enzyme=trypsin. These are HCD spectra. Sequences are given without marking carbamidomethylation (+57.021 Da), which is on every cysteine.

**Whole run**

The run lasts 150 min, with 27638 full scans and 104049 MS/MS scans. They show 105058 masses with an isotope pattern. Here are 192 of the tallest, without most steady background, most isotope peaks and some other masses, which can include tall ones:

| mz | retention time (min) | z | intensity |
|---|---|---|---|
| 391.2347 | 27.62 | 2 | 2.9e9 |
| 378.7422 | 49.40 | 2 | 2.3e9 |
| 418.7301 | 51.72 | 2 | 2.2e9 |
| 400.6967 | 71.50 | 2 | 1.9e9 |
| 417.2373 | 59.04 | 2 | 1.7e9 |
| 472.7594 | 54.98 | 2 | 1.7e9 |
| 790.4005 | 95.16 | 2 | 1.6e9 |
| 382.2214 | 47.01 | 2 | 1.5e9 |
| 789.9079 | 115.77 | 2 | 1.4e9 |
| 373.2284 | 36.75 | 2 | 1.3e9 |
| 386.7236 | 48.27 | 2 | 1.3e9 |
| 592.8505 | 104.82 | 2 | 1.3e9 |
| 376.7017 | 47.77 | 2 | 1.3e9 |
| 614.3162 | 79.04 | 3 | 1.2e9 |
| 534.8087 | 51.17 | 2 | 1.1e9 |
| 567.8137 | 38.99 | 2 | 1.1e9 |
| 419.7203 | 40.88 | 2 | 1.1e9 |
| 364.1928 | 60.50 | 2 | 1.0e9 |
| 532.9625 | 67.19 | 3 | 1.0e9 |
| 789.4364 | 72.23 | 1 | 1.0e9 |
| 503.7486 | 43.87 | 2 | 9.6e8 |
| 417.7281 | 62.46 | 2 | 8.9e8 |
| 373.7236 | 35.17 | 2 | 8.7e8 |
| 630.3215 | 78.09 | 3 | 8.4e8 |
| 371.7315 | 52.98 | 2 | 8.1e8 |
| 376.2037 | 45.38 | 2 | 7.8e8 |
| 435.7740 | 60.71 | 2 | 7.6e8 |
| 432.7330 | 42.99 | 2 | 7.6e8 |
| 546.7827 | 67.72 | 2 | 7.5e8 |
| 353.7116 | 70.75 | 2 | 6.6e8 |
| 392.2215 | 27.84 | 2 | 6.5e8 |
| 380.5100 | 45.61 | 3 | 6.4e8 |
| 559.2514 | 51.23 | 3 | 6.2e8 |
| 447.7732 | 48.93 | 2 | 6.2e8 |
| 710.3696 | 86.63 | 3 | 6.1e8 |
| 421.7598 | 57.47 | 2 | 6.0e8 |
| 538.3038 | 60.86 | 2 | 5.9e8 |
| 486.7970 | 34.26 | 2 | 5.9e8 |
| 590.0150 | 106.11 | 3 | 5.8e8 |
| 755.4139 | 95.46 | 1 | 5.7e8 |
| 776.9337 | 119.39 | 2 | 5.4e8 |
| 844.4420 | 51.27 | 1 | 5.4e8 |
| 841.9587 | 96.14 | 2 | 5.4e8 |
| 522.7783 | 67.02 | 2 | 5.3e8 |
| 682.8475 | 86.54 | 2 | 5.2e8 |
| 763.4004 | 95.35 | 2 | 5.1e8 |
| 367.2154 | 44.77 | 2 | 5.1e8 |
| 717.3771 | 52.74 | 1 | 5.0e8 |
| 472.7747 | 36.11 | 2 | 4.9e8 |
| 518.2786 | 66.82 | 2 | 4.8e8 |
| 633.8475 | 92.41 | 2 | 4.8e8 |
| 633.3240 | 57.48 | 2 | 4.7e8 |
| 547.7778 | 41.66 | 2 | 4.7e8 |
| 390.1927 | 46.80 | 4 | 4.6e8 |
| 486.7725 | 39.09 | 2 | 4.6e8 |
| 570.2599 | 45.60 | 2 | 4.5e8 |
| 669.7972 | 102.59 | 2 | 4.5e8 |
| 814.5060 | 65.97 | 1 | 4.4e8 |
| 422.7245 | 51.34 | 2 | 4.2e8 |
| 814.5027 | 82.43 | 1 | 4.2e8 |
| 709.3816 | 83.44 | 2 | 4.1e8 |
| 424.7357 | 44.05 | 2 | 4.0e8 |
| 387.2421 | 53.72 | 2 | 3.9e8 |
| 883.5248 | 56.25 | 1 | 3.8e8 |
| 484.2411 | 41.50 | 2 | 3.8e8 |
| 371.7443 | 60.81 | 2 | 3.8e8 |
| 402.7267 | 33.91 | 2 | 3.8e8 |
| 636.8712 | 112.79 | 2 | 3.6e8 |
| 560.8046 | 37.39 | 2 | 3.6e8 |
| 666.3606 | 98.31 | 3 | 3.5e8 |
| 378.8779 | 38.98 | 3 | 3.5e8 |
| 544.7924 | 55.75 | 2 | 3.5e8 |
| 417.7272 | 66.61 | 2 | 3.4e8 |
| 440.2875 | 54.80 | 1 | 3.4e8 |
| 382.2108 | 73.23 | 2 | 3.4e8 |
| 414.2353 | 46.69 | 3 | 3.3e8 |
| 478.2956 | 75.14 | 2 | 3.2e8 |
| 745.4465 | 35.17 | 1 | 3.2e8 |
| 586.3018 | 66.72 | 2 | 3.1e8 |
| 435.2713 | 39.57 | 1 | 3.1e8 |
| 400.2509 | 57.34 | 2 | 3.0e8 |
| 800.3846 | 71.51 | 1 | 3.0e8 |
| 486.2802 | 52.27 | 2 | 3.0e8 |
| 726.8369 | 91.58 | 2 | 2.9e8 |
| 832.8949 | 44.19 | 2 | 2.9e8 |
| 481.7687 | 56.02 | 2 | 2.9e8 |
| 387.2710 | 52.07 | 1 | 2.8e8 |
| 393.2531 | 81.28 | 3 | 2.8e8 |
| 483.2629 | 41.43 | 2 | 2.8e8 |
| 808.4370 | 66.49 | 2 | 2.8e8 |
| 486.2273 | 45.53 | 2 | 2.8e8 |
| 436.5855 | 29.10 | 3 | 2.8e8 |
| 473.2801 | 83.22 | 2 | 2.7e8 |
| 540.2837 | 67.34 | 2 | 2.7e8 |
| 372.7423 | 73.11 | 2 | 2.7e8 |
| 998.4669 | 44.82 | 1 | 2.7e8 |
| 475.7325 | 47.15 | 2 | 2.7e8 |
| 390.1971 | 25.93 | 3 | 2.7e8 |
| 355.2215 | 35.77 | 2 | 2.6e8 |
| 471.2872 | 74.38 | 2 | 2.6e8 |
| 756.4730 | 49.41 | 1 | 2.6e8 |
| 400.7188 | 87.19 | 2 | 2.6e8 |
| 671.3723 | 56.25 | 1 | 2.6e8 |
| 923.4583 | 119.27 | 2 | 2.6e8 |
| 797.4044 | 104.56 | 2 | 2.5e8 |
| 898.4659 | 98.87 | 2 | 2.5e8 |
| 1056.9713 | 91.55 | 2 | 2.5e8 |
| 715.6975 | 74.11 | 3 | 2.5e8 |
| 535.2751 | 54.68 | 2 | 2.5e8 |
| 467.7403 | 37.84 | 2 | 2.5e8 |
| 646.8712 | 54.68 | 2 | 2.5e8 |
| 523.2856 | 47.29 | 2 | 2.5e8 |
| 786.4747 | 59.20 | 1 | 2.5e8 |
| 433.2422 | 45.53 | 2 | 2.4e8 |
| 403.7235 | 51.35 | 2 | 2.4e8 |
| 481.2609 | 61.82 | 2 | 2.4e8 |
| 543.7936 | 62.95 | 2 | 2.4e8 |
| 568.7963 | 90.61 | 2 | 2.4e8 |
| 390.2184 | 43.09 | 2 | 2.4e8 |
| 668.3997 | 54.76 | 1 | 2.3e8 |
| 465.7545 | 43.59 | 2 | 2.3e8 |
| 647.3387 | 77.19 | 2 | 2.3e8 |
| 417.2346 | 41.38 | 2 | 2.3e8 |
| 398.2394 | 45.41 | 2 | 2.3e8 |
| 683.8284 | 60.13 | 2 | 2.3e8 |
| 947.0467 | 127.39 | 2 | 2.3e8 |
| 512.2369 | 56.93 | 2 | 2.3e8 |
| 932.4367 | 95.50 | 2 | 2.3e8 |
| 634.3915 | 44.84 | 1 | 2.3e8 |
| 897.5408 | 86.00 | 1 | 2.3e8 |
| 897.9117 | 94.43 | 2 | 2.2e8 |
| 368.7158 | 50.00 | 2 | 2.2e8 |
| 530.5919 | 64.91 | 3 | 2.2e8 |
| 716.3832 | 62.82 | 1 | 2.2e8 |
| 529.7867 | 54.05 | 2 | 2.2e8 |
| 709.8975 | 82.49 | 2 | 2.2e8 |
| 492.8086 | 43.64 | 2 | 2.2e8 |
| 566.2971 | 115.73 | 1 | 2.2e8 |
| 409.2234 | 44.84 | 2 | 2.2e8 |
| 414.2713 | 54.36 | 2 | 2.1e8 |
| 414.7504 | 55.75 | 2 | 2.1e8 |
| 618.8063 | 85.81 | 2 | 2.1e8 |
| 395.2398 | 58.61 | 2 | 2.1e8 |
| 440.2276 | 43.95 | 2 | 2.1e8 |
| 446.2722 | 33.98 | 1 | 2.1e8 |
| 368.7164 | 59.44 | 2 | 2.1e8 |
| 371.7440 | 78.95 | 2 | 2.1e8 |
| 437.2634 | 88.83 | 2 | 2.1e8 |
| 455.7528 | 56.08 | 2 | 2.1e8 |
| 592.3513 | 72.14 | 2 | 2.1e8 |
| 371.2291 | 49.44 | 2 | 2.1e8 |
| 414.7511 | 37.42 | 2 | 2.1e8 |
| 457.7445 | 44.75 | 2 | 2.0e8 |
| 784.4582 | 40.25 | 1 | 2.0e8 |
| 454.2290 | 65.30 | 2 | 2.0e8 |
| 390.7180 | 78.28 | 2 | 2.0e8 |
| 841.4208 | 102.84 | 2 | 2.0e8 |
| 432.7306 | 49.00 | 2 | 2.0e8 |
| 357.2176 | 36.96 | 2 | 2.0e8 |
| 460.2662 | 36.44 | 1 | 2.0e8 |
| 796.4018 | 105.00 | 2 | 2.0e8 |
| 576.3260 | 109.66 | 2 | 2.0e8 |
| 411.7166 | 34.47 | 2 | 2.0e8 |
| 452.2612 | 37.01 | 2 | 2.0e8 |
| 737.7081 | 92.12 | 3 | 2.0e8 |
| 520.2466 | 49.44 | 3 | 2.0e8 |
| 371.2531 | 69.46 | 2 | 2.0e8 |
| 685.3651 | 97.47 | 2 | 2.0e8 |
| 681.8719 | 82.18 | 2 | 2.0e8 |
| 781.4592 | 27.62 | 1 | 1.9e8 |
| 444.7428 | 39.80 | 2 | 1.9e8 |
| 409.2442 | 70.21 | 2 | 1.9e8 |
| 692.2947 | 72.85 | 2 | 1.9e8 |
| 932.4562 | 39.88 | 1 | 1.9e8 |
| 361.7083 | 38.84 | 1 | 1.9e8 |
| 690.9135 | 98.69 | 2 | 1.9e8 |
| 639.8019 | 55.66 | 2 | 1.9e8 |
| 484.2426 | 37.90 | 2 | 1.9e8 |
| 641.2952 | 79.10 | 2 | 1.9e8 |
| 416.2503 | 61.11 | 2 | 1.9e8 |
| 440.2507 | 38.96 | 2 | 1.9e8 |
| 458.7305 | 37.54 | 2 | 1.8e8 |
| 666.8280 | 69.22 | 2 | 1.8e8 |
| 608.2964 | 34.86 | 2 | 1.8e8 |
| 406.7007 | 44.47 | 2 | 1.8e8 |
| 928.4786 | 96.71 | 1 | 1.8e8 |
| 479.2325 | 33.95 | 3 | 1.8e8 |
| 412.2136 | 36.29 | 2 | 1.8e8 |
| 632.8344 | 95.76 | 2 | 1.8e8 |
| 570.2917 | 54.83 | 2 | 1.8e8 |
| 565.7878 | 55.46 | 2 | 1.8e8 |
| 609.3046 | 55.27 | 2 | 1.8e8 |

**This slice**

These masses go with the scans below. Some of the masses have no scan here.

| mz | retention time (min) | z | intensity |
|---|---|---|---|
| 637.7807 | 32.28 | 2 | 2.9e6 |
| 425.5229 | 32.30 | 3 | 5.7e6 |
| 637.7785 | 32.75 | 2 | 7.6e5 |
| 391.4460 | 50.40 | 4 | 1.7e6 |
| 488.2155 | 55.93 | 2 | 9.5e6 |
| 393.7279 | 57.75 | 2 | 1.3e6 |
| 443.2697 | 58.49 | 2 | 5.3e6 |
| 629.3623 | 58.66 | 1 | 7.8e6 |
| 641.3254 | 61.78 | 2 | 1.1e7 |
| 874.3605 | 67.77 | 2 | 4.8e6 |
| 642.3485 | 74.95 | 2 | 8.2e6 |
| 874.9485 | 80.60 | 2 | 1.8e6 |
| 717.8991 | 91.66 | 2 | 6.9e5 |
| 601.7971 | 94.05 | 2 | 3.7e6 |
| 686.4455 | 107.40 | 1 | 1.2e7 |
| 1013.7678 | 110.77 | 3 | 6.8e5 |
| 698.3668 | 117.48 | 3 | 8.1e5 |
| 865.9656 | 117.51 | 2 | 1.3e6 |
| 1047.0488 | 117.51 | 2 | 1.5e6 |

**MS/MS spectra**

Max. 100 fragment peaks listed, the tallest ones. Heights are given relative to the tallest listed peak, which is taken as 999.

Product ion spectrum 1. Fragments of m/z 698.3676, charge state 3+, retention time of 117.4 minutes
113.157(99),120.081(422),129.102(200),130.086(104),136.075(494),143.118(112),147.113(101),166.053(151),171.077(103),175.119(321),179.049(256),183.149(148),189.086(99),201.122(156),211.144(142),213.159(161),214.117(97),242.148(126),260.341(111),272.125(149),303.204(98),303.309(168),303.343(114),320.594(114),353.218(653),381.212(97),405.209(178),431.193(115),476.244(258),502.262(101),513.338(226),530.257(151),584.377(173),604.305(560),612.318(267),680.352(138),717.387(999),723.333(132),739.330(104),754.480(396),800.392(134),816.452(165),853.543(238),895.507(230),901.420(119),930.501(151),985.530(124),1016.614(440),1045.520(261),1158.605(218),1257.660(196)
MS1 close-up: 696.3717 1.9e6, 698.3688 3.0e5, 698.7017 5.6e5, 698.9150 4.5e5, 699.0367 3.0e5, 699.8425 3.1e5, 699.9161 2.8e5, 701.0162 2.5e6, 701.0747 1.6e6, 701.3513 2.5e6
Peak labels:
mz,ion
717.387,y6
604.305,y5
136.075,imm. Y
175.119,y1
1045.520,y9
476.244,y4
1158.605,y10
1257.660,y11
405.209,y3
816.452,y7
930.501,y8
272.125,b3-H2O
723.333,b7
171.077,b2-H2O
189.086,b2
Candidates:
* STTYGNVLVLDNVIQATER - 0.99

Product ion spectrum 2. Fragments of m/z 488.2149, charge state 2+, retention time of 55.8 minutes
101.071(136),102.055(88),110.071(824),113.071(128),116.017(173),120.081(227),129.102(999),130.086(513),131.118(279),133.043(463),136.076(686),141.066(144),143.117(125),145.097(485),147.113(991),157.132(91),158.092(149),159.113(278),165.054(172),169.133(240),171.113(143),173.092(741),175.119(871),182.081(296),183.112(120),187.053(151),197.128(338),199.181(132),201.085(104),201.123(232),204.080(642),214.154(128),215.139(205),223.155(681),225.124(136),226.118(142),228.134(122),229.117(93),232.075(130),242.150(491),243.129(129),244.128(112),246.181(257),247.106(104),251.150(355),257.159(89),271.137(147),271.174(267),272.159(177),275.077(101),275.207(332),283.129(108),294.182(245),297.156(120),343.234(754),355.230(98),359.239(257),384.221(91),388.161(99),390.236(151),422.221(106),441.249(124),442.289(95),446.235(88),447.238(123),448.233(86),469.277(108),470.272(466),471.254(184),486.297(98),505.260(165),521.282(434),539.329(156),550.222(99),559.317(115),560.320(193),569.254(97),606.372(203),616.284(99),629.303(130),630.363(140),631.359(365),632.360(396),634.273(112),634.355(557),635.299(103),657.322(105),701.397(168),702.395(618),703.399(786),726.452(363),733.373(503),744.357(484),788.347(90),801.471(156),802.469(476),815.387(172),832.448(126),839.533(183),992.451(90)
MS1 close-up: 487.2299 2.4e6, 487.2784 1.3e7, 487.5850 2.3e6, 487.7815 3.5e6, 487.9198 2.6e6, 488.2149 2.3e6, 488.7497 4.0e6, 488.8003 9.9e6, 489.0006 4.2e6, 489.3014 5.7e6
Peak labels:
mz,ion
129.102,y1-H2O
147.113,y1
204.080,a2
130.086,y1-NH3
744.357,y6
133.043,a1
294.182,y2
120.081,imm. F
815.387,y7
232.075,b2
441.249,y3
657.322,y5
102.055,imm. E
Candidates:
* CASSEFFK - 0.85
* other - 0.15

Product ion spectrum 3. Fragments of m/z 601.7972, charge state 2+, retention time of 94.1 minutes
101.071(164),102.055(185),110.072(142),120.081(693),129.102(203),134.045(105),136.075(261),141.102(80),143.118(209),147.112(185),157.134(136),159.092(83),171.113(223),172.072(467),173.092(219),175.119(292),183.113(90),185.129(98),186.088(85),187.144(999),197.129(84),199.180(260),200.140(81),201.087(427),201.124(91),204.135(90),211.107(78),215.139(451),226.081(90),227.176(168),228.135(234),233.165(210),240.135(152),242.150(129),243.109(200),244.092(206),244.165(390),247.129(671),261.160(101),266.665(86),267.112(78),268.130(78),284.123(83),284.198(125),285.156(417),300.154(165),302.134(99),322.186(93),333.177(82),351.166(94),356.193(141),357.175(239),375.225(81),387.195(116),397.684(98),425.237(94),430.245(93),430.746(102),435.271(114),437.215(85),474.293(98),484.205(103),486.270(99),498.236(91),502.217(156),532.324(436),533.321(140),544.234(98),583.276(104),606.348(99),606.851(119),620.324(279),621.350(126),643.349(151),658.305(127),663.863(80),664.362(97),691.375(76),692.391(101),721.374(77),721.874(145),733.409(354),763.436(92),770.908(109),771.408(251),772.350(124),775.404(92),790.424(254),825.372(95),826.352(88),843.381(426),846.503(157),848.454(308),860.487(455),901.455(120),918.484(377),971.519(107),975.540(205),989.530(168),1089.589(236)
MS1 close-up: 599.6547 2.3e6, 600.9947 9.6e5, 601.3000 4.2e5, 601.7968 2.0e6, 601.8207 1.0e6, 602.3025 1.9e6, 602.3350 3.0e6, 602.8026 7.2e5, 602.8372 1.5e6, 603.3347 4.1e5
Peak labels:
mz,ion
247.129,y2
201.087,b2
843.381,b9
173.092,a2
102.055,imm. E
300.154,b3
502.217,b5
658.305,b7
772.350,b8
134.045,y1
583.276,b6-H2O
484.205,b5-H2O
825.372,b9-H2O
826.352,b9-NH3
Candidates:
* AEVSDVGNAILD - 0.99

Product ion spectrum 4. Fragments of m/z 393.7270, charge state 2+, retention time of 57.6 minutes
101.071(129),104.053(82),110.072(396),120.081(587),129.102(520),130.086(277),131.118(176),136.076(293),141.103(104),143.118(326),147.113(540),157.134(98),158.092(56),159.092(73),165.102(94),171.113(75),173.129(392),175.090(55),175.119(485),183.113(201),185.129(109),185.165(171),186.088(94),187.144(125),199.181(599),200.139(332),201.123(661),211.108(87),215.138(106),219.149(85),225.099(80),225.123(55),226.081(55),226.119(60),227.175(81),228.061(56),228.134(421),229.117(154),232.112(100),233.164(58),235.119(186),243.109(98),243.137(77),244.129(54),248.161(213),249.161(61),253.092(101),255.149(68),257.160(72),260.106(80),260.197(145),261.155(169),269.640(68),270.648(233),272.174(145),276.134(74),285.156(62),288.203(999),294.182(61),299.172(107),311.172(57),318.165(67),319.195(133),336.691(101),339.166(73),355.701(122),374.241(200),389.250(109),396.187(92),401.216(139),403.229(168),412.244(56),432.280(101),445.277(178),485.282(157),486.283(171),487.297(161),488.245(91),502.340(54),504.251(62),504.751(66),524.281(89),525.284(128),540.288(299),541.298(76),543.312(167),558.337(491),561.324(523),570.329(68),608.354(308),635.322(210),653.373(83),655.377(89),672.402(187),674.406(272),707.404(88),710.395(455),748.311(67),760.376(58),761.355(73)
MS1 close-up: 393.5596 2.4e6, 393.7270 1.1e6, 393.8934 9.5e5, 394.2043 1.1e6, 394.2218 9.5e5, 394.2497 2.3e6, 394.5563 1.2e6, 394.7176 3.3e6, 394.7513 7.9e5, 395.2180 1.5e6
Peak labels: none made
Candidates: no confident match

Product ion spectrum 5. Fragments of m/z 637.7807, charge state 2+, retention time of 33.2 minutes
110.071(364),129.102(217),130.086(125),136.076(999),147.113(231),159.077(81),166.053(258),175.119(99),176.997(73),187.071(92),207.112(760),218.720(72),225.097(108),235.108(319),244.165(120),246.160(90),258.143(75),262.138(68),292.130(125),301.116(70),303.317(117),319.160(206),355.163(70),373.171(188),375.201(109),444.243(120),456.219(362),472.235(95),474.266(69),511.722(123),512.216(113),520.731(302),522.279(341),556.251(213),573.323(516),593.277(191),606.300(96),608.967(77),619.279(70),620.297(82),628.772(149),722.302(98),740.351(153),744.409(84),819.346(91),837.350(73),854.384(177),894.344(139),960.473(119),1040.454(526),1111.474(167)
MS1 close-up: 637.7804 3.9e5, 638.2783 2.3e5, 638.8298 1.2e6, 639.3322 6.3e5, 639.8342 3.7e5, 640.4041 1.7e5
Peak labels:
mz,ion
136.076,imm. Y
207.112,a2
1040.454,y9
110.071,imm. H
456.219,y4
235.108,b2
520.731,y9²⁺
147.113,y1
129.102,y1-H2O
556.251,y10²⁺
319.160,y3
593.277,y5
854.384,y7
1111.474,y10
740.351,y6
628.772,prec-H2O²⁺
292.130,b3
130.086,y1-NH3
511.722,y9-H2O²⁺
512.216,y9-NH3²⁺
187.071,internal GE
819.346,b7
159.077,internal GE-CO
837.350,y7-NH3
301.116,internal GEN
262.138,y2
Candidates:
* YAGENFHHGDK - 0.99

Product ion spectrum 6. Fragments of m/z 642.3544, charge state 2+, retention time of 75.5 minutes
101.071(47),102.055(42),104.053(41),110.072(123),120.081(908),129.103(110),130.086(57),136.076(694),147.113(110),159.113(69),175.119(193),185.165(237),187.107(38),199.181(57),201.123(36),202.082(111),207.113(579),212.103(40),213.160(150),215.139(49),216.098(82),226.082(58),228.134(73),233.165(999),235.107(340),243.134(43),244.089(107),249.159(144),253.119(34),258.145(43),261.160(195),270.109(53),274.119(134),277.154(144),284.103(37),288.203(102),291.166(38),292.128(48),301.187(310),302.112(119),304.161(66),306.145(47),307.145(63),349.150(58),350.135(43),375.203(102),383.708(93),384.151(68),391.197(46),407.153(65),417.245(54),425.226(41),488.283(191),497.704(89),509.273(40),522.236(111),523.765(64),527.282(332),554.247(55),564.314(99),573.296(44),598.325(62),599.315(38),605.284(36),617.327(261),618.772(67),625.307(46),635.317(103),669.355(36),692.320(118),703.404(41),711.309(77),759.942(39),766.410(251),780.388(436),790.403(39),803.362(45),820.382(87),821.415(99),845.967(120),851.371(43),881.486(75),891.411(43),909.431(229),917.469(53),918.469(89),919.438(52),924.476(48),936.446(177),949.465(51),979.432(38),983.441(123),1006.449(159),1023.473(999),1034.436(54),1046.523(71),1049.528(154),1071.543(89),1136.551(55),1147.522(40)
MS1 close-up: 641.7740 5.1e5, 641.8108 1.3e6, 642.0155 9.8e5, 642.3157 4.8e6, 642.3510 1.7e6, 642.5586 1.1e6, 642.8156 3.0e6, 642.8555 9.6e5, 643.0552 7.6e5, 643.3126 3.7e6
Peak labels:
mz,ion
120.081,imm. F
527.282,y5
766.410,y8
185.165,a2
213.160,b2
147.113,y1
129.103,y1-H2O
383.708,y8²⁺
1071.543,y11
598.325,y6
130.086,y1-NH3
417.245,b4
924.476,y10
258.145,y2-H2O
102.055,imm. E
425.226,y9-H2O²⁺
509.273,y5-H2O
669.355,y7
Candidates:
* LVFGTPAAPPGEK - 0.95

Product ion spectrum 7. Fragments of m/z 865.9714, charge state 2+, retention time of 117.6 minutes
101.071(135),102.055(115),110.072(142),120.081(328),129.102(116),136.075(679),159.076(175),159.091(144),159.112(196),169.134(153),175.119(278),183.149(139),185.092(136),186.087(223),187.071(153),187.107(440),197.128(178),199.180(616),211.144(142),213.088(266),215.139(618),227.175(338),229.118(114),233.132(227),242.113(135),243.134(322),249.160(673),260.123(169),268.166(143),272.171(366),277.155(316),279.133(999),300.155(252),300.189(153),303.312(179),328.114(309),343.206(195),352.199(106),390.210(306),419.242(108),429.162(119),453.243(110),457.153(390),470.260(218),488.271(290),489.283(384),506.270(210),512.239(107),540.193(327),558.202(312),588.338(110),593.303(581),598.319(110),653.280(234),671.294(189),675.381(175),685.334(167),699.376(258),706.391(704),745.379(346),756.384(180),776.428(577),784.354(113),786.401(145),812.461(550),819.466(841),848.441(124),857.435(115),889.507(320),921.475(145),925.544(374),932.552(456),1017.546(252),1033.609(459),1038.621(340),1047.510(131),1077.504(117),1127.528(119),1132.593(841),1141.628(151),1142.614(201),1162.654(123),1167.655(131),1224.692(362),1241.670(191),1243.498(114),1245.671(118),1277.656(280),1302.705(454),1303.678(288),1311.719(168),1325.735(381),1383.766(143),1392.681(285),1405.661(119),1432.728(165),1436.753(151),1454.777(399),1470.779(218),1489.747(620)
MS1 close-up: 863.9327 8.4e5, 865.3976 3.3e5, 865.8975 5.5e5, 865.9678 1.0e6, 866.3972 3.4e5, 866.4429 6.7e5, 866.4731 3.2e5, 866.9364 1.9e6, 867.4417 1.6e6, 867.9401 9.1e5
Peak labels:
mz,ion
1132.593,y10
776.428,y7
1302.705,y12
187.107,b2
489.283,y4
889.507,y8
390.210,y3
175.119,y1
159.112,a2
675.381,y6
300.189,b3
101.071,imm. Q
1245.671,y11
102.055,imm. E
588.338,y5
Candidates:
* SVLEGIDQLTSVVSQR - 0.99

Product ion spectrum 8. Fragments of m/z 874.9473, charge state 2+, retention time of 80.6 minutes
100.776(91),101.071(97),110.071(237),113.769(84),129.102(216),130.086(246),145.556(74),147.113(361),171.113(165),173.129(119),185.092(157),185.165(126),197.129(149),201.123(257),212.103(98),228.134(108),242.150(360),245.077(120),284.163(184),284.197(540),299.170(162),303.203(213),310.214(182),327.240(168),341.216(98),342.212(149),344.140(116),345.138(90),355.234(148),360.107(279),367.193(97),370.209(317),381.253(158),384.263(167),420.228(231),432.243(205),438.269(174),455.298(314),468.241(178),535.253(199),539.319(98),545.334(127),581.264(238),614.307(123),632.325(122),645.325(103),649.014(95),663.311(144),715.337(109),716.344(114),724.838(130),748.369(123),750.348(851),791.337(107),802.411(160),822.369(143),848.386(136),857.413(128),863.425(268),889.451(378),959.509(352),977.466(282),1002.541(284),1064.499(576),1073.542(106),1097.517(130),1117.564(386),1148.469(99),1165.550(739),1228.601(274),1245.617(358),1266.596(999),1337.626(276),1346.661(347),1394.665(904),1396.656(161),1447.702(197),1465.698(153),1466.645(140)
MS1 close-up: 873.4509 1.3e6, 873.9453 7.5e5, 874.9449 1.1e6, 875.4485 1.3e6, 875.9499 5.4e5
Peak labels:
mz,ion
1266.596,y11
1394.665,y13
750.348,y6
1165.550,y10
1064.499,y9
284.197,b3
147.113,y1
242.150,internal GLA
977.466,y8
1337.626,y12
863.425,y7
201.123,internal IS
130.086,y1-NH3
420.228,y3
129.102,y1-H2O
535.253,y4
1447.702,y14-H2O
327.240,a4
171.113,b2
299.170,internal GLAG
1465.698,y14
355.234,b4
663.311,y5
724.838,y14-NH3²⁺
173.129,internal IS-CO
228.134,internal NI
101.071,imm. Q
Candidates:
* LGLAGATTSNISQDCLK - 0.99

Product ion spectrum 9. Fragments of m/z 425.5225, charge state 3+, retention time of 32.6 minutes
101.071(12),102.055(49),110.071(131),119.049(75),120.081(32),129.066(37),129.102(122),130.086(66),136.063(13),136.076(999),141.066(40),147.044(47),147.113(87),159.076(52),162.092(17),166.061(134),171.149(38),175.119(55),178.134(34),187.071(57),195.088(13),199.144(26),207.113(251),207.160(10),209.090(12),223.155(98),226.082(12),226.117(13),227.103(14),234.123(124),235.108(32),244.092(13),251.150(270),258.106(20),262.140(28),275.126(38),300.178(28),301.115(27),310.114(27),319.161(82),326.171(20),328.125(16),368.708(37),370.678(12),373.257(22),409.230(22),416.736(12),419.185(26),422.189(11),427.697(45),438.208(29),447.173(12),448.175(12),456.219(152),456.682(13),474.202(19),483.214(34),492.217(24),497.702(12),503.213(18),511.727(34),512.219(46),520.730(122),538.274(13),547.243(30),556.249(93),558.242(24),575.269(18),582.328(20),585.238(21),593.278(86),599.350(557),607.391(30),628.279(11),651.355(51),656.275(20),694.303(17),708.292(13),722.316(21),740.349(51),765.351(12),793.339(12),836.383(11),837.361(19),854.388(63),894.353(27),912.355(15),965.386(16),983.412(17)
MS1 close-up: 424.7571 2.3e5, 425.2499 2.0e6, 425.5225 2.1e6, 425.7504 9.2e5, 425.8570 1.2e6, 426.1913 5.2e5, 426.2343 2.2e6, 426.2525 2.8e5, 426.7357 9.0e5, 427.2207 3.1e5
The same neutral mass as scan 5, at another charge. Shared peaks include that scan's y2, y3, y4, y5, y6, y7, y9²⁺ and y10²⁺.
Peak labels:
mz,ion
136.076,imm. Y
207.113,a2
456.219,y4
110.071,imm. H
129.102,y1-H2O
520.730,y9²⁺
556.249,y10²⁺
147.113,y1
593.278,y5
319.161,y3
130.086,y1-NH3
854.388,y7
187.071,internal GE
159.076,internal GE-CO
740.349,y6
102.055,imm. E
512.219,y9-NH3²⁺
427.697,y7²⁺
275.126,internal HH
129.066,internal AG
483.214,y8-H2O²⁺
511.727,y9-H2O²⁺
120.081,imm. F
235.108,b2
547.243,y10-H2O²⁺
438.208,y4-H2O
262.140,y2
301.115,internal GEN
310.114,internal HGD
419.185,y7-NH3²⁺
492.217,y8²⁺
258.106,internal AGE
837.361,y7-NH3
575.269,y5-H2O
195.088,internal HG
244.092,internal EN
370.678,y6²⁺
447.173,internal HHGD
226.082,internal EN-H2O
101.071,internal AG-CO
836.383,y7-H2O
Candidates:
* YAGENFHHGDK - 0.99

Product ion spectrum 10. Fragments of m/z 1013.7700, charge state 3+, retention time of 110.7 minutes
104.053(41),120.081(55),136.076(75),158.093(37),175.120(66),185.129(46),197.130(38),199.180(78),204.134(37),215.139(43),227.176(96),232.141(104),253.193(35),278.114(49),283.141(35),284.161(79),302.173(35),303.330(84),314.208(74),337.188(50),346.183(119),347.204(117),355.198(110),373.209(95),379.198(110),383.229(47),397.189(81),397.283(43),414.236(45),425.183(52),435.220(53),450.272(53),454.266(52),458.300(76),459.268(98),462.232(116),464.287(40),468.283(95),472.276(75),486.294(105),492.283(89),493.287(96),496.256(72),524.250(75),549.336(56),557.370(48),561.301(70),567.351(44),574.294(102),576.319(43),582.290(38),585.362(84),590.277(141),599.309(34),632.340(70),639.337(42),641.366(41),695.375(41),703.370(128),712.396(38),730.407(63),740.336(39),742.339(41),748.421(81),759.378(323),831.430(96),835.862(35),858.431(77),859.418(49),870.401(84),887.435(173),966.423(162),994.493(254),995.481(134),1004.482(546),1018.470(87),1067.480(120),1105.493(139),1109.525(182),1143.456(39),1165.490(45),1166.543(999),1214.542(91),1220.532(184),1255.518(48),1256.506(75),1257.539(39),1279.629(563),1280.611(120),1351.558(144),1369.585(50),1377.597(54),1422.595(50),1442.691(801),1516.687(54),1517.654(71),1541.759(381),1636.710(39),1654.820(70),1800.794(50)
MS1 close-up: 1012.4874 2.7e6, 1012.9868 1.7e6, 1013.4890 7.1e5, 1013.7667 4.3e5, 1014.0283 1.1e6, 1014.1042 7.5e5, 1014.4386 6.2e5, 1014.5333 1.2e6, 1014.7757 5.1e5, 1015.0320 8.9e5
Peak labels:
mz,ion
759.378,y7
1220.532,y11
887.435,y8
1351.558,y12
1105.493,y10
346.183,y3
232.141,y2
574.294,y5
459.268,y4
1018.470,y9
870.401,y8-NH3
397.189,a4
136.076,imm. Y
524.250,b5
496.256,a5
175.120,y1
120.081,imm. F
435.220,y8-H2O²⁺
425.183,b4
1422.595,y13
278.114,b3
104.053,imm. M
742.339,y7-NH3
740.336,b7-H2O
158.093,y1-NH3
Candidates:
* GYGFVSFTSQDDAQNAMDSMQGQDLNGR - 0.99

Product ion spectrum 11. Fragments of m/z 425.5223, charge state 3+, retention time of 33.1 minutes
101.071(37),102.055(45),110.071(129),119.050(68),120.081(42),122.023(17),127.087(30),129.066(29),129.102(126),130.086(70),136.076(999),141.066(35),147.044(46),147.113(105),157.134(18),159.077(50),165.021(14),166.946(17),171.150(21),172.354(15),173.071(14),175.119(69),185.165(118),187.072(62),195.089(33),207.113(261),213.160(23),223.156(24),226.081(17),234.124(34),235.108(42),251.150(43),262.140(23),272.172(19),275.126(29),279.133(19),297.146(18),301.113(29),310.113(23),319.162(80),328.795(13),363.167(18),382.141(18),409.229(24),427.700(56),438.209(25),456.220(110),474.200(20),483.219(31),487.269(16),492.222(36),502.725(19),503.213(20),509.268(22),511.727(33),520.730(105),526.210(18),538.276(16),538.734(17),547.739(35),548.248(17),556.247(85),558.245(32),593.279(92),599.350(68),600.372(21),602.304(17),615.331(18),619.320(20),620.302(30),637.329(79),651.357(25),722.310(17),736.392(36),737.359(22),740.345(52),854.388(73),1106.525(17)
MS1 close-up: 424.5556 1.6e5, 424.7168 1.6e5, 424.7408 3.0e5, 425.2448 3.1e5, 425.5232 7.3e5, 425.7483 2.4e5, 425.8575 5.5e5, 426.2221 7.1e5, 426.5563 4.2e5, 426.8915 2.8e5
The same precursor as scan 9. The peaks in common include scan 9's y4, y5, y6, y7, y7²⁺, y8²⁺, y9²⁺ and y10²⁺.
Peak labels:
mz,ion
136.076,imm. Y
207.113,a2
110.071,imm. H
129.102,y1-H2O
456.220,y4
147.113,y1
520.730,y9²⁺
593.279,y5
556.247,y10²⁺
319.162,y3
854.388,y7
130.086,y1-NH3
187.072,internal GE
427.700,y7²⁺
740.345,y6
159.077,internal GE-CO
102.055,imm. E
120.081,imm. F
235.108,b2
101.071,internal AG-CO
492.222,y8²⁺
547.739,y10-NH3²⁺
195.089,internal HG
511.727,y9-H2O²⁺
483.219,y8-H2O²⁺
301.113,internal GEN
129.066,internal AG
275.126,internal HH
438.209,y4-H2O
310.113,internal HGD
262.140,y2
297.146,y5²⁺
Candidates:
* YAGENFHHGDK - 0.99

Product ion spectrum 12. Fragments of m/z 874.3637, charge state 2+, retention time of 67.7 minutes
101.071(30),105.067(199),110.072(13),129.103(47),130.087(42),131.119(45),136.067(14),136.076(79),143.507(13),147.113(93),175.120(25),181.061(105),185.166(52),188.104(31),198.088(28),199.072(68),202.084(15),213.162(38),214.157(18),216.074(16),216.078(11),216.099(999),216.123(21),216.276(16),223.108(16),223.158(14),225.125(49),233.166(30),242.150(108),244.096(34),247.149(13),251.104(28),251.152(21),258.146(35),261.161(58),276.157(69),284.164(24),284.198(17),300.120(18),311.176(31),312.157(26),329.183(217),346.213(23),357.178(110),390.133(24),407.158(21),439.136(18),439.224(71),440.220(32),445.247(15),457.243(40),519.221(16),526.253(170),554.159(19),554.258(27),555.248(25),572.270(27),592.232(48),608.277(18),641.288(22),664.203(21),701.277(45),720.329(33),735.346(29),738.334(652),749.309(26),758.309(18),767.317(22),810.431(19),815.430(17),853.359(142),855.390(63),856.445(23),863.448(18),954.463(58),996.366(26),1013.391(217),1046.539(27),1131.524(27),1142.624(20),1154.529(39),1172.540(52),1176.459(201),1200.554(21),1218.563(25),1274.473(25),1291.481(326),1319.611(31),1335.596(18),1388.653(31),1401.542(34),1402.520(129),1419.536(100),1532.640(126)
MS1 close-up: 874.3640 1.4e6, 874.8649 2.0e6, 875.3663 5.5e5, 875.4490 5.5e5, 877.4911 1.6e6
Peak labels:
mz,ion
216.099,b2
738.334,y6
1291.481,y10
329.183,b3
1013.391,y8
1176.459,y9
526.253,y4
853.359,y7
1402.520,y11-NH3
1532.640,y12
357.178,internal LQD
242.150,internal QL
1419.536,y11
147.113,y1
136.076,imm. Y
439.224,y3
276.157,y2
199.072,b2-NH3
592.232,internal PDSYE
129.103,y1-H2O
701.277,y11-H2O²⁺
130.087,y1-NH3
457.243,b4
258.146,y2-H2O
1401.542,y11-H2O
244.096,internal QD
720.329,y6-H2O
440.220,b4-NH3
311.176,b3-H2O
188.104,a2
101.071,imm. Q
251.104,internal SY
198.088,b2-H2O
572.270,b5
554.258,b5-H2O
312.157,b3-NH3
996.366,y8-NH3
555.248,b5-NH3
1274.473,y10-NH3
641.288,y5
407.158,internal QDY
554.159,internal DYCD
214.157,internal QL-CO
300.120,internal PDS
758.309,y12-NH3²⁺
223.108,internal SY-CO
Candidates:
* SQLQDYCDPDSYEK - 0.99

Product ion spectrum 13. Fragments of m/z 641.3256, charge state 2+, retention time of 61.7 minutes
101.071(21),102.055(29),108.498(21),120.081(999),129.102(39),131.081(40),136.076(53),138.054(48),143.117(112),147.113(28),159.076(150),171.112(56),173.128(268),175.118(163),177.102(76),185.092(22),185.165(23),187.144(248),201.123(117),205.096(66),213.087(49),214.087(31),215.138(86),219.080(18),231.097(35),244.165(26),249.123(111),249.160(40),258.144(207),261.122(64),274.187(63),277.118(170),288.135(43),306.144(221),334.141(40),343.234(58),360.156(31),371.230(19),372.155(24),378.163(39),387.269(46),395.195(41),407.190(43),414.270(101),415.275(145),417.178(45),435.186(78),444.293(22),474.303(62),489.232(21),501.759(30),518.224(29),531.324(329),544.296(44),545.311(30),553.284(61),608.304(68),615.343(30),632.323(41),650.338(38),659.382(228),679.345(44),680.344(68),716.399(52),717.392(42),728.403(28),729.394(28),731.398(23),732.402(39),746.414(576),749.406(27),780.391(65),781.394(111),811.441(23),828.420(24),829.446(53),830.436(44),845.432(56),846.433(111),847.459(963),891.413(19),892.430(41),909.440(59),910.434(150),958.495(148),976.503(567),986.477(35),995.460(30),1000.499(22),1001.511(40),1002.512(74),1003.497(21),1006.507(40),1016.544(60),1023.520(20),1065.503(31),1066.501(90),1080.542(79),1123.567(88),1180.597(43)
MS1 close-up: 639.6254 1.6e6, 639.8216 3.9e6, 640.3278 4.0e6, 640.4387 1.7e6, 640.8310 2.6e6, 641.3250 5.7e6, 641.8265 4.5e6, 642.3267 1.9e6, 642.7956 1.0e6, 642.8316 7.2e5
Peak labels:
mz,ion
120.081,imm. F
847.459,y8
746.414,y7
976.503,y9
531.324,y5
173.128,internal SL-CO
659.382,y6
306.144,b3
258.144,internal GSL
277.118,internal FE
175.118,y1
159.076,b2
958.495,y9-H2O
201.123,internal SL
249.123,internal FE-CO
1123.567,y10
435.186,b4
177.102,internal GF-CO
205.096,internal GF
274.187,y2
474.303,y4
553.284,y10-H2O²⁺
829.446,y8-H2O
213.087,internal ET-H2O
387.269,y3
417.178,b4-H2O
830.436,y8-NH3
1180.597,y11
288.135,b3-H2O
407.190,a4
632.323,prec-H2O²⁺
334.141,internal GFE
131.081,a2
378.163,internal FET
231.097,internal ET
360.156,internal FET-H2O
102.055,imm. E
518.224,b5-H2O
728.403,y7-H2O
729.394,y7-NH3
101.071,imm. Q
Candidates:
* TGFETSQGSLVR - 0.99

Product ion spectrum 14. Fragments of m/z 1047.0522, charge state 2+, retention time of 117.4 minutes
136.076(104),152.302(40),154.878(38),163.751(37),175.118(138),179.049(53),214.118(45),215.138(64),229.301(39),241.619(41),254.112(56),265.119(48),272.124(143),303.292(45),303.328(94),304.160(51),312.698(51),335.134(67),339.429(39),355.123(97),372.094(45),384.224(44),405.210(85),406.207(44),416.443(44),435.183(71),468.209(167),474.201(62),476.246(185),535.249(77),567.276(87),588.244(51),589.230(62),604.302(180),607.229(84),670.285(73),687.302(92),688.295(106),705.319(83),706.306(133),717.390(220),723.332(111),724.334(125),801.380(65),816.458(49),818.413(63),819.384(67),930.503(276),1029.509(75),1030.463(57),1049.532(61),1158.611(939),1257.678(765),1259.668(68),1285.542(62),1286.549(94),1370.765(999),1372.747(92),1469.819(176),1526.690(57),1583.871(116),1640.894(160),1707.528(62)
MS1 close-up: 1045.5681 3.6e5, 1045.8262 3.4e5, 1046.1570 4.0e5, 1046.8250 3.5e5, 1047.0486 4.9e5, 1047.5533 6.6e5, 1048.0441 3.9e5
Same neutral mass as scan 1, in a different charge state and at about the same time. Recurring here: scan 1's y3, y4, y5, y6, y7, y8, y10 and y11.
Peak labels:
mz,ion
1370.765,y12
1158.611,y10
1257.678,y11
930.503,y8
717.390,y6
476.246,y4
604.302,y5
1469.819,y13
1640.894,y15
272.124,b3-H2O
175.118,y1
706.306,b7-NH3
1583.871,y14
723.332,b7
136.076,imm. Y
405.210,y3
607.229,b6-NH3
705.319,b7-H2O
435.183,b4-H2O
819.384,b8-NH3
335.134,internal YGN
818.413,b8-H2O
304.160,y2
816.458,y7
265.119,internal TY
214.118,internal NV
384.224,internal GNVL
Candidates:
* STTYGNVLVLDNVIQATER - 0.99

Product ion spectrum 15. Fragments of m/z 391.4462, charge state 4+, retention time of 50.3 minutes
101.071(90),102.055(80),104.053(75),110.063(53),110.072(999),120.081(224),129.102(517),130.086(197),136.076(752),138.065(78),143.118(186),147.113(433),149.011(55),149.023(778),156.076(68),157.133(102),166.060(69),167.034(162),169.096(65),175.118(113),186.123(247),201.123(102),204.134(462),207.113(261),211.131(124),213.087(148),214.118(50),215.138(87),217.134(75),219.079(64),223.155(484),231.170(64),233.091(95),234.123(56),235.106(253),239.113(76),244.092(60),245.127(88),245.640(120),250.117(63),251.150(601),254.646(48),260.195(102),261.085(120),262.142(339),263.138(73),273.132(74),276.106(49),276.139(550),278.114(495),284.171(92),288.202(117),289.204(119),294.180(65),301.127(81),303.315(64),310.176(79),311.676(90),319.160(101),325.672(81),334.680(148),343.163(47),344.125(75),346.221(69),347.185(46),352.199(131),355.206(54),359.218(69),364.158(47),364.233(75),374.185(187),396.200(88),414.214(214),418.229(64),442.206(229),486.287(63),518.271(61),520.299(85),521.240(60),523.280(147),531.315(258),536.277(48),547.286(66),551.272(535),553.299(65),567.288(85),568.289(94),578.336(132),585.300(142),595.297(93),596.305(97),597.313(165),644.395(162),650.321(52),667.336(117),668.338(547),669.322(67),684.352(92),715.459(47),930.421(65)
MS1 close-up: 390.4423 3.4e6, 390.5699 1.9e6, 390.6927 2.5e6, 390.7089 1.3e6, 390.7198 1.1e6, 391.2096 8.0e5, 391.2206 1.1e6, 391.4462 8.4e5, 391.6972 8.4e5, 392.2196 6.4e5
Peak labels:
mz,ion
110.072,imm. H
251.150,b2
129.102,y1-H2O
223.155,a2
147.113,y1
130.086,y1-NH3
585.300,y5
352.199,b3
667.336,y6-NH3
284.171,y2
567.288,y5-H2O
102.055,imm. E
344.125,internal PDM
104.053,imm. M
930.421,y8
518.271,b5-H2O
355.206,y3
536.277,b5
343.163,y9³⁺
Candidates:
* IHTPSPDMVTEAHK - 0.99
Likely interfering peptide: HIIVDGK [z=2] - y2 204.134, y3 319.160, b3 364.233, y4 418.229, y5 531.315, y6 644.395

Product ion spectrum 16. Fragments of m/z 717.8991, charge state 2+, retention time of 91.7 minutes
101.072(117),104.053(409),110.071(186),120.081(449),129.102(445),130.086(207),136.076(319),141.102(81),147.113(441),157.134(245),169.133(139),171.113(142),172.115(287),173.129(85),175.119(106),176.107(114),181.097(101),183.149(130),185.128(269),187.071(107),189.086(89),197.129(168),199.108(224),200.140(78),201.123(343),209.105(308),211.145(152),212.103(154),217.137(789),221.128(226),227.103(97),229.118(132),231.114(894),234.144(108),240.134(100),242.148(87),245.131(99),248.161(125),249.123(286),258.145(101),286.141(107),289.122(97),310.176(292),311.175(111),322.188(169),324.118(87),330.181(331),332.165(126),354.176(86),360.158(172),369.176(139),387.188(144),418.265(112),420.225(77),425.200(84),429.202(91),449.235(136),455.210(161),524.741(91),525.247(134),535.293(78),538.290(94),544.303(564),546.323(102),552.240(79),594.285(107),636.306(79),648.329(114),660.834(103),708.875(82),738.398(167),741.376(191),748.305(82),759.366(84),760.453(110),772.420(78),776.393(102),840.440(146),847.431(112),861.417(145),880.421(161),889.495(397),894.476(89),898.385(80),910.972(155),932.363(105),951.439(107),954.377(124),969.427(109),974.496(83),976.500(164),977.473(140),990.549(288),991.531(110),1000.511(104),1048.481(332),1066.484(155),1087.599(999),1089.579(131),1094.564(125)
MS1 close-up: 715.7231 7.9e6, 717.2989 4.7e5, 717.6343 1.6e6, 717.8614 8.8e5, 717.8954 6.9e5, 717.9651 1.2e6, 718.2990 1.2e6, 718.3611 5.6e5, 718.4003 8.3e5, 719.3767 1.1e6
Peak labels:
mz,ion
1087.599,y10
231.114,b2-H2O
544.303,y10²⁺
120.081,imm. F
129.102,y1-H2O
147.113,y1
889.495,y8
330.181,b3-H2O
990.549,y9
249.123,b2
221.128,a2
130.086,y1-NH3
248.161,y2
101.072,imm. Q
418.265,y4
760.453,y7
546.323,y5
535.293,y10-H2O²⁺
Candidates:
* FTVPTETLQAVTK - 0.99

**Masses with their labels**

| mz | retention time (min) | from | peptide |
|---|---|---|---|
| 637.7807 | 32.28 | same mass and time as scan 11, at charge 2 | YAGENFHHGDK |
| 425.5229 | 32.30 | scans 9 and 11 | YAGENFHHGDK |
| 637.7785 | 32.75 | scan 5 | YAGENFHHGDK |
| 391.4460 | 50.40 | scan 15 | IHTPSPDMVTEAHK |
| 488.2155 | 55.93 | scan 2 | CASSEFFK |
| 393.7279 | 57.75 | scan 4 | unlabelled |
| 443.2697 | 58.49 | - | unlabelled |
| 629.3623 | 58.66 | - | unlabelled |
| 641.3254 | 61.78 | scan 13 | TGFETSQGSLVR |
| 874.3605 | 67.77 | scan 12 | SQLQDYCDPDSYEK |
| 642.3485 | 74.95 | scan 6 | LVFGTPAAPPGEK |
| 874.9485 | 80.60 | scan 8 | LGLAGATTSNISQDCLK |
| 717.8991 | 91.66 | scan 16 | FTVPTETLQAVTK |
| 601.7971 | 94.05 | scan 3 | AEVSDVGNAILD |
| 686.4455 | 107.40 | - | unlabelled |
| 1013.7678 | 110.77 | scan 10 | GYGFVSFTSQDDAQNAMDSMQGQDLNGR |
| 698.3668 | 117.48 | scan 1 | STTYGNVLVLDNVIQATER |
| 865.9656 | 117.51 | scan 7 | SVLEGIDQLTSVVSQR |
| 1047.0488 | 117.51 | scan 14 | STTYGNVLVLDNVIQATER |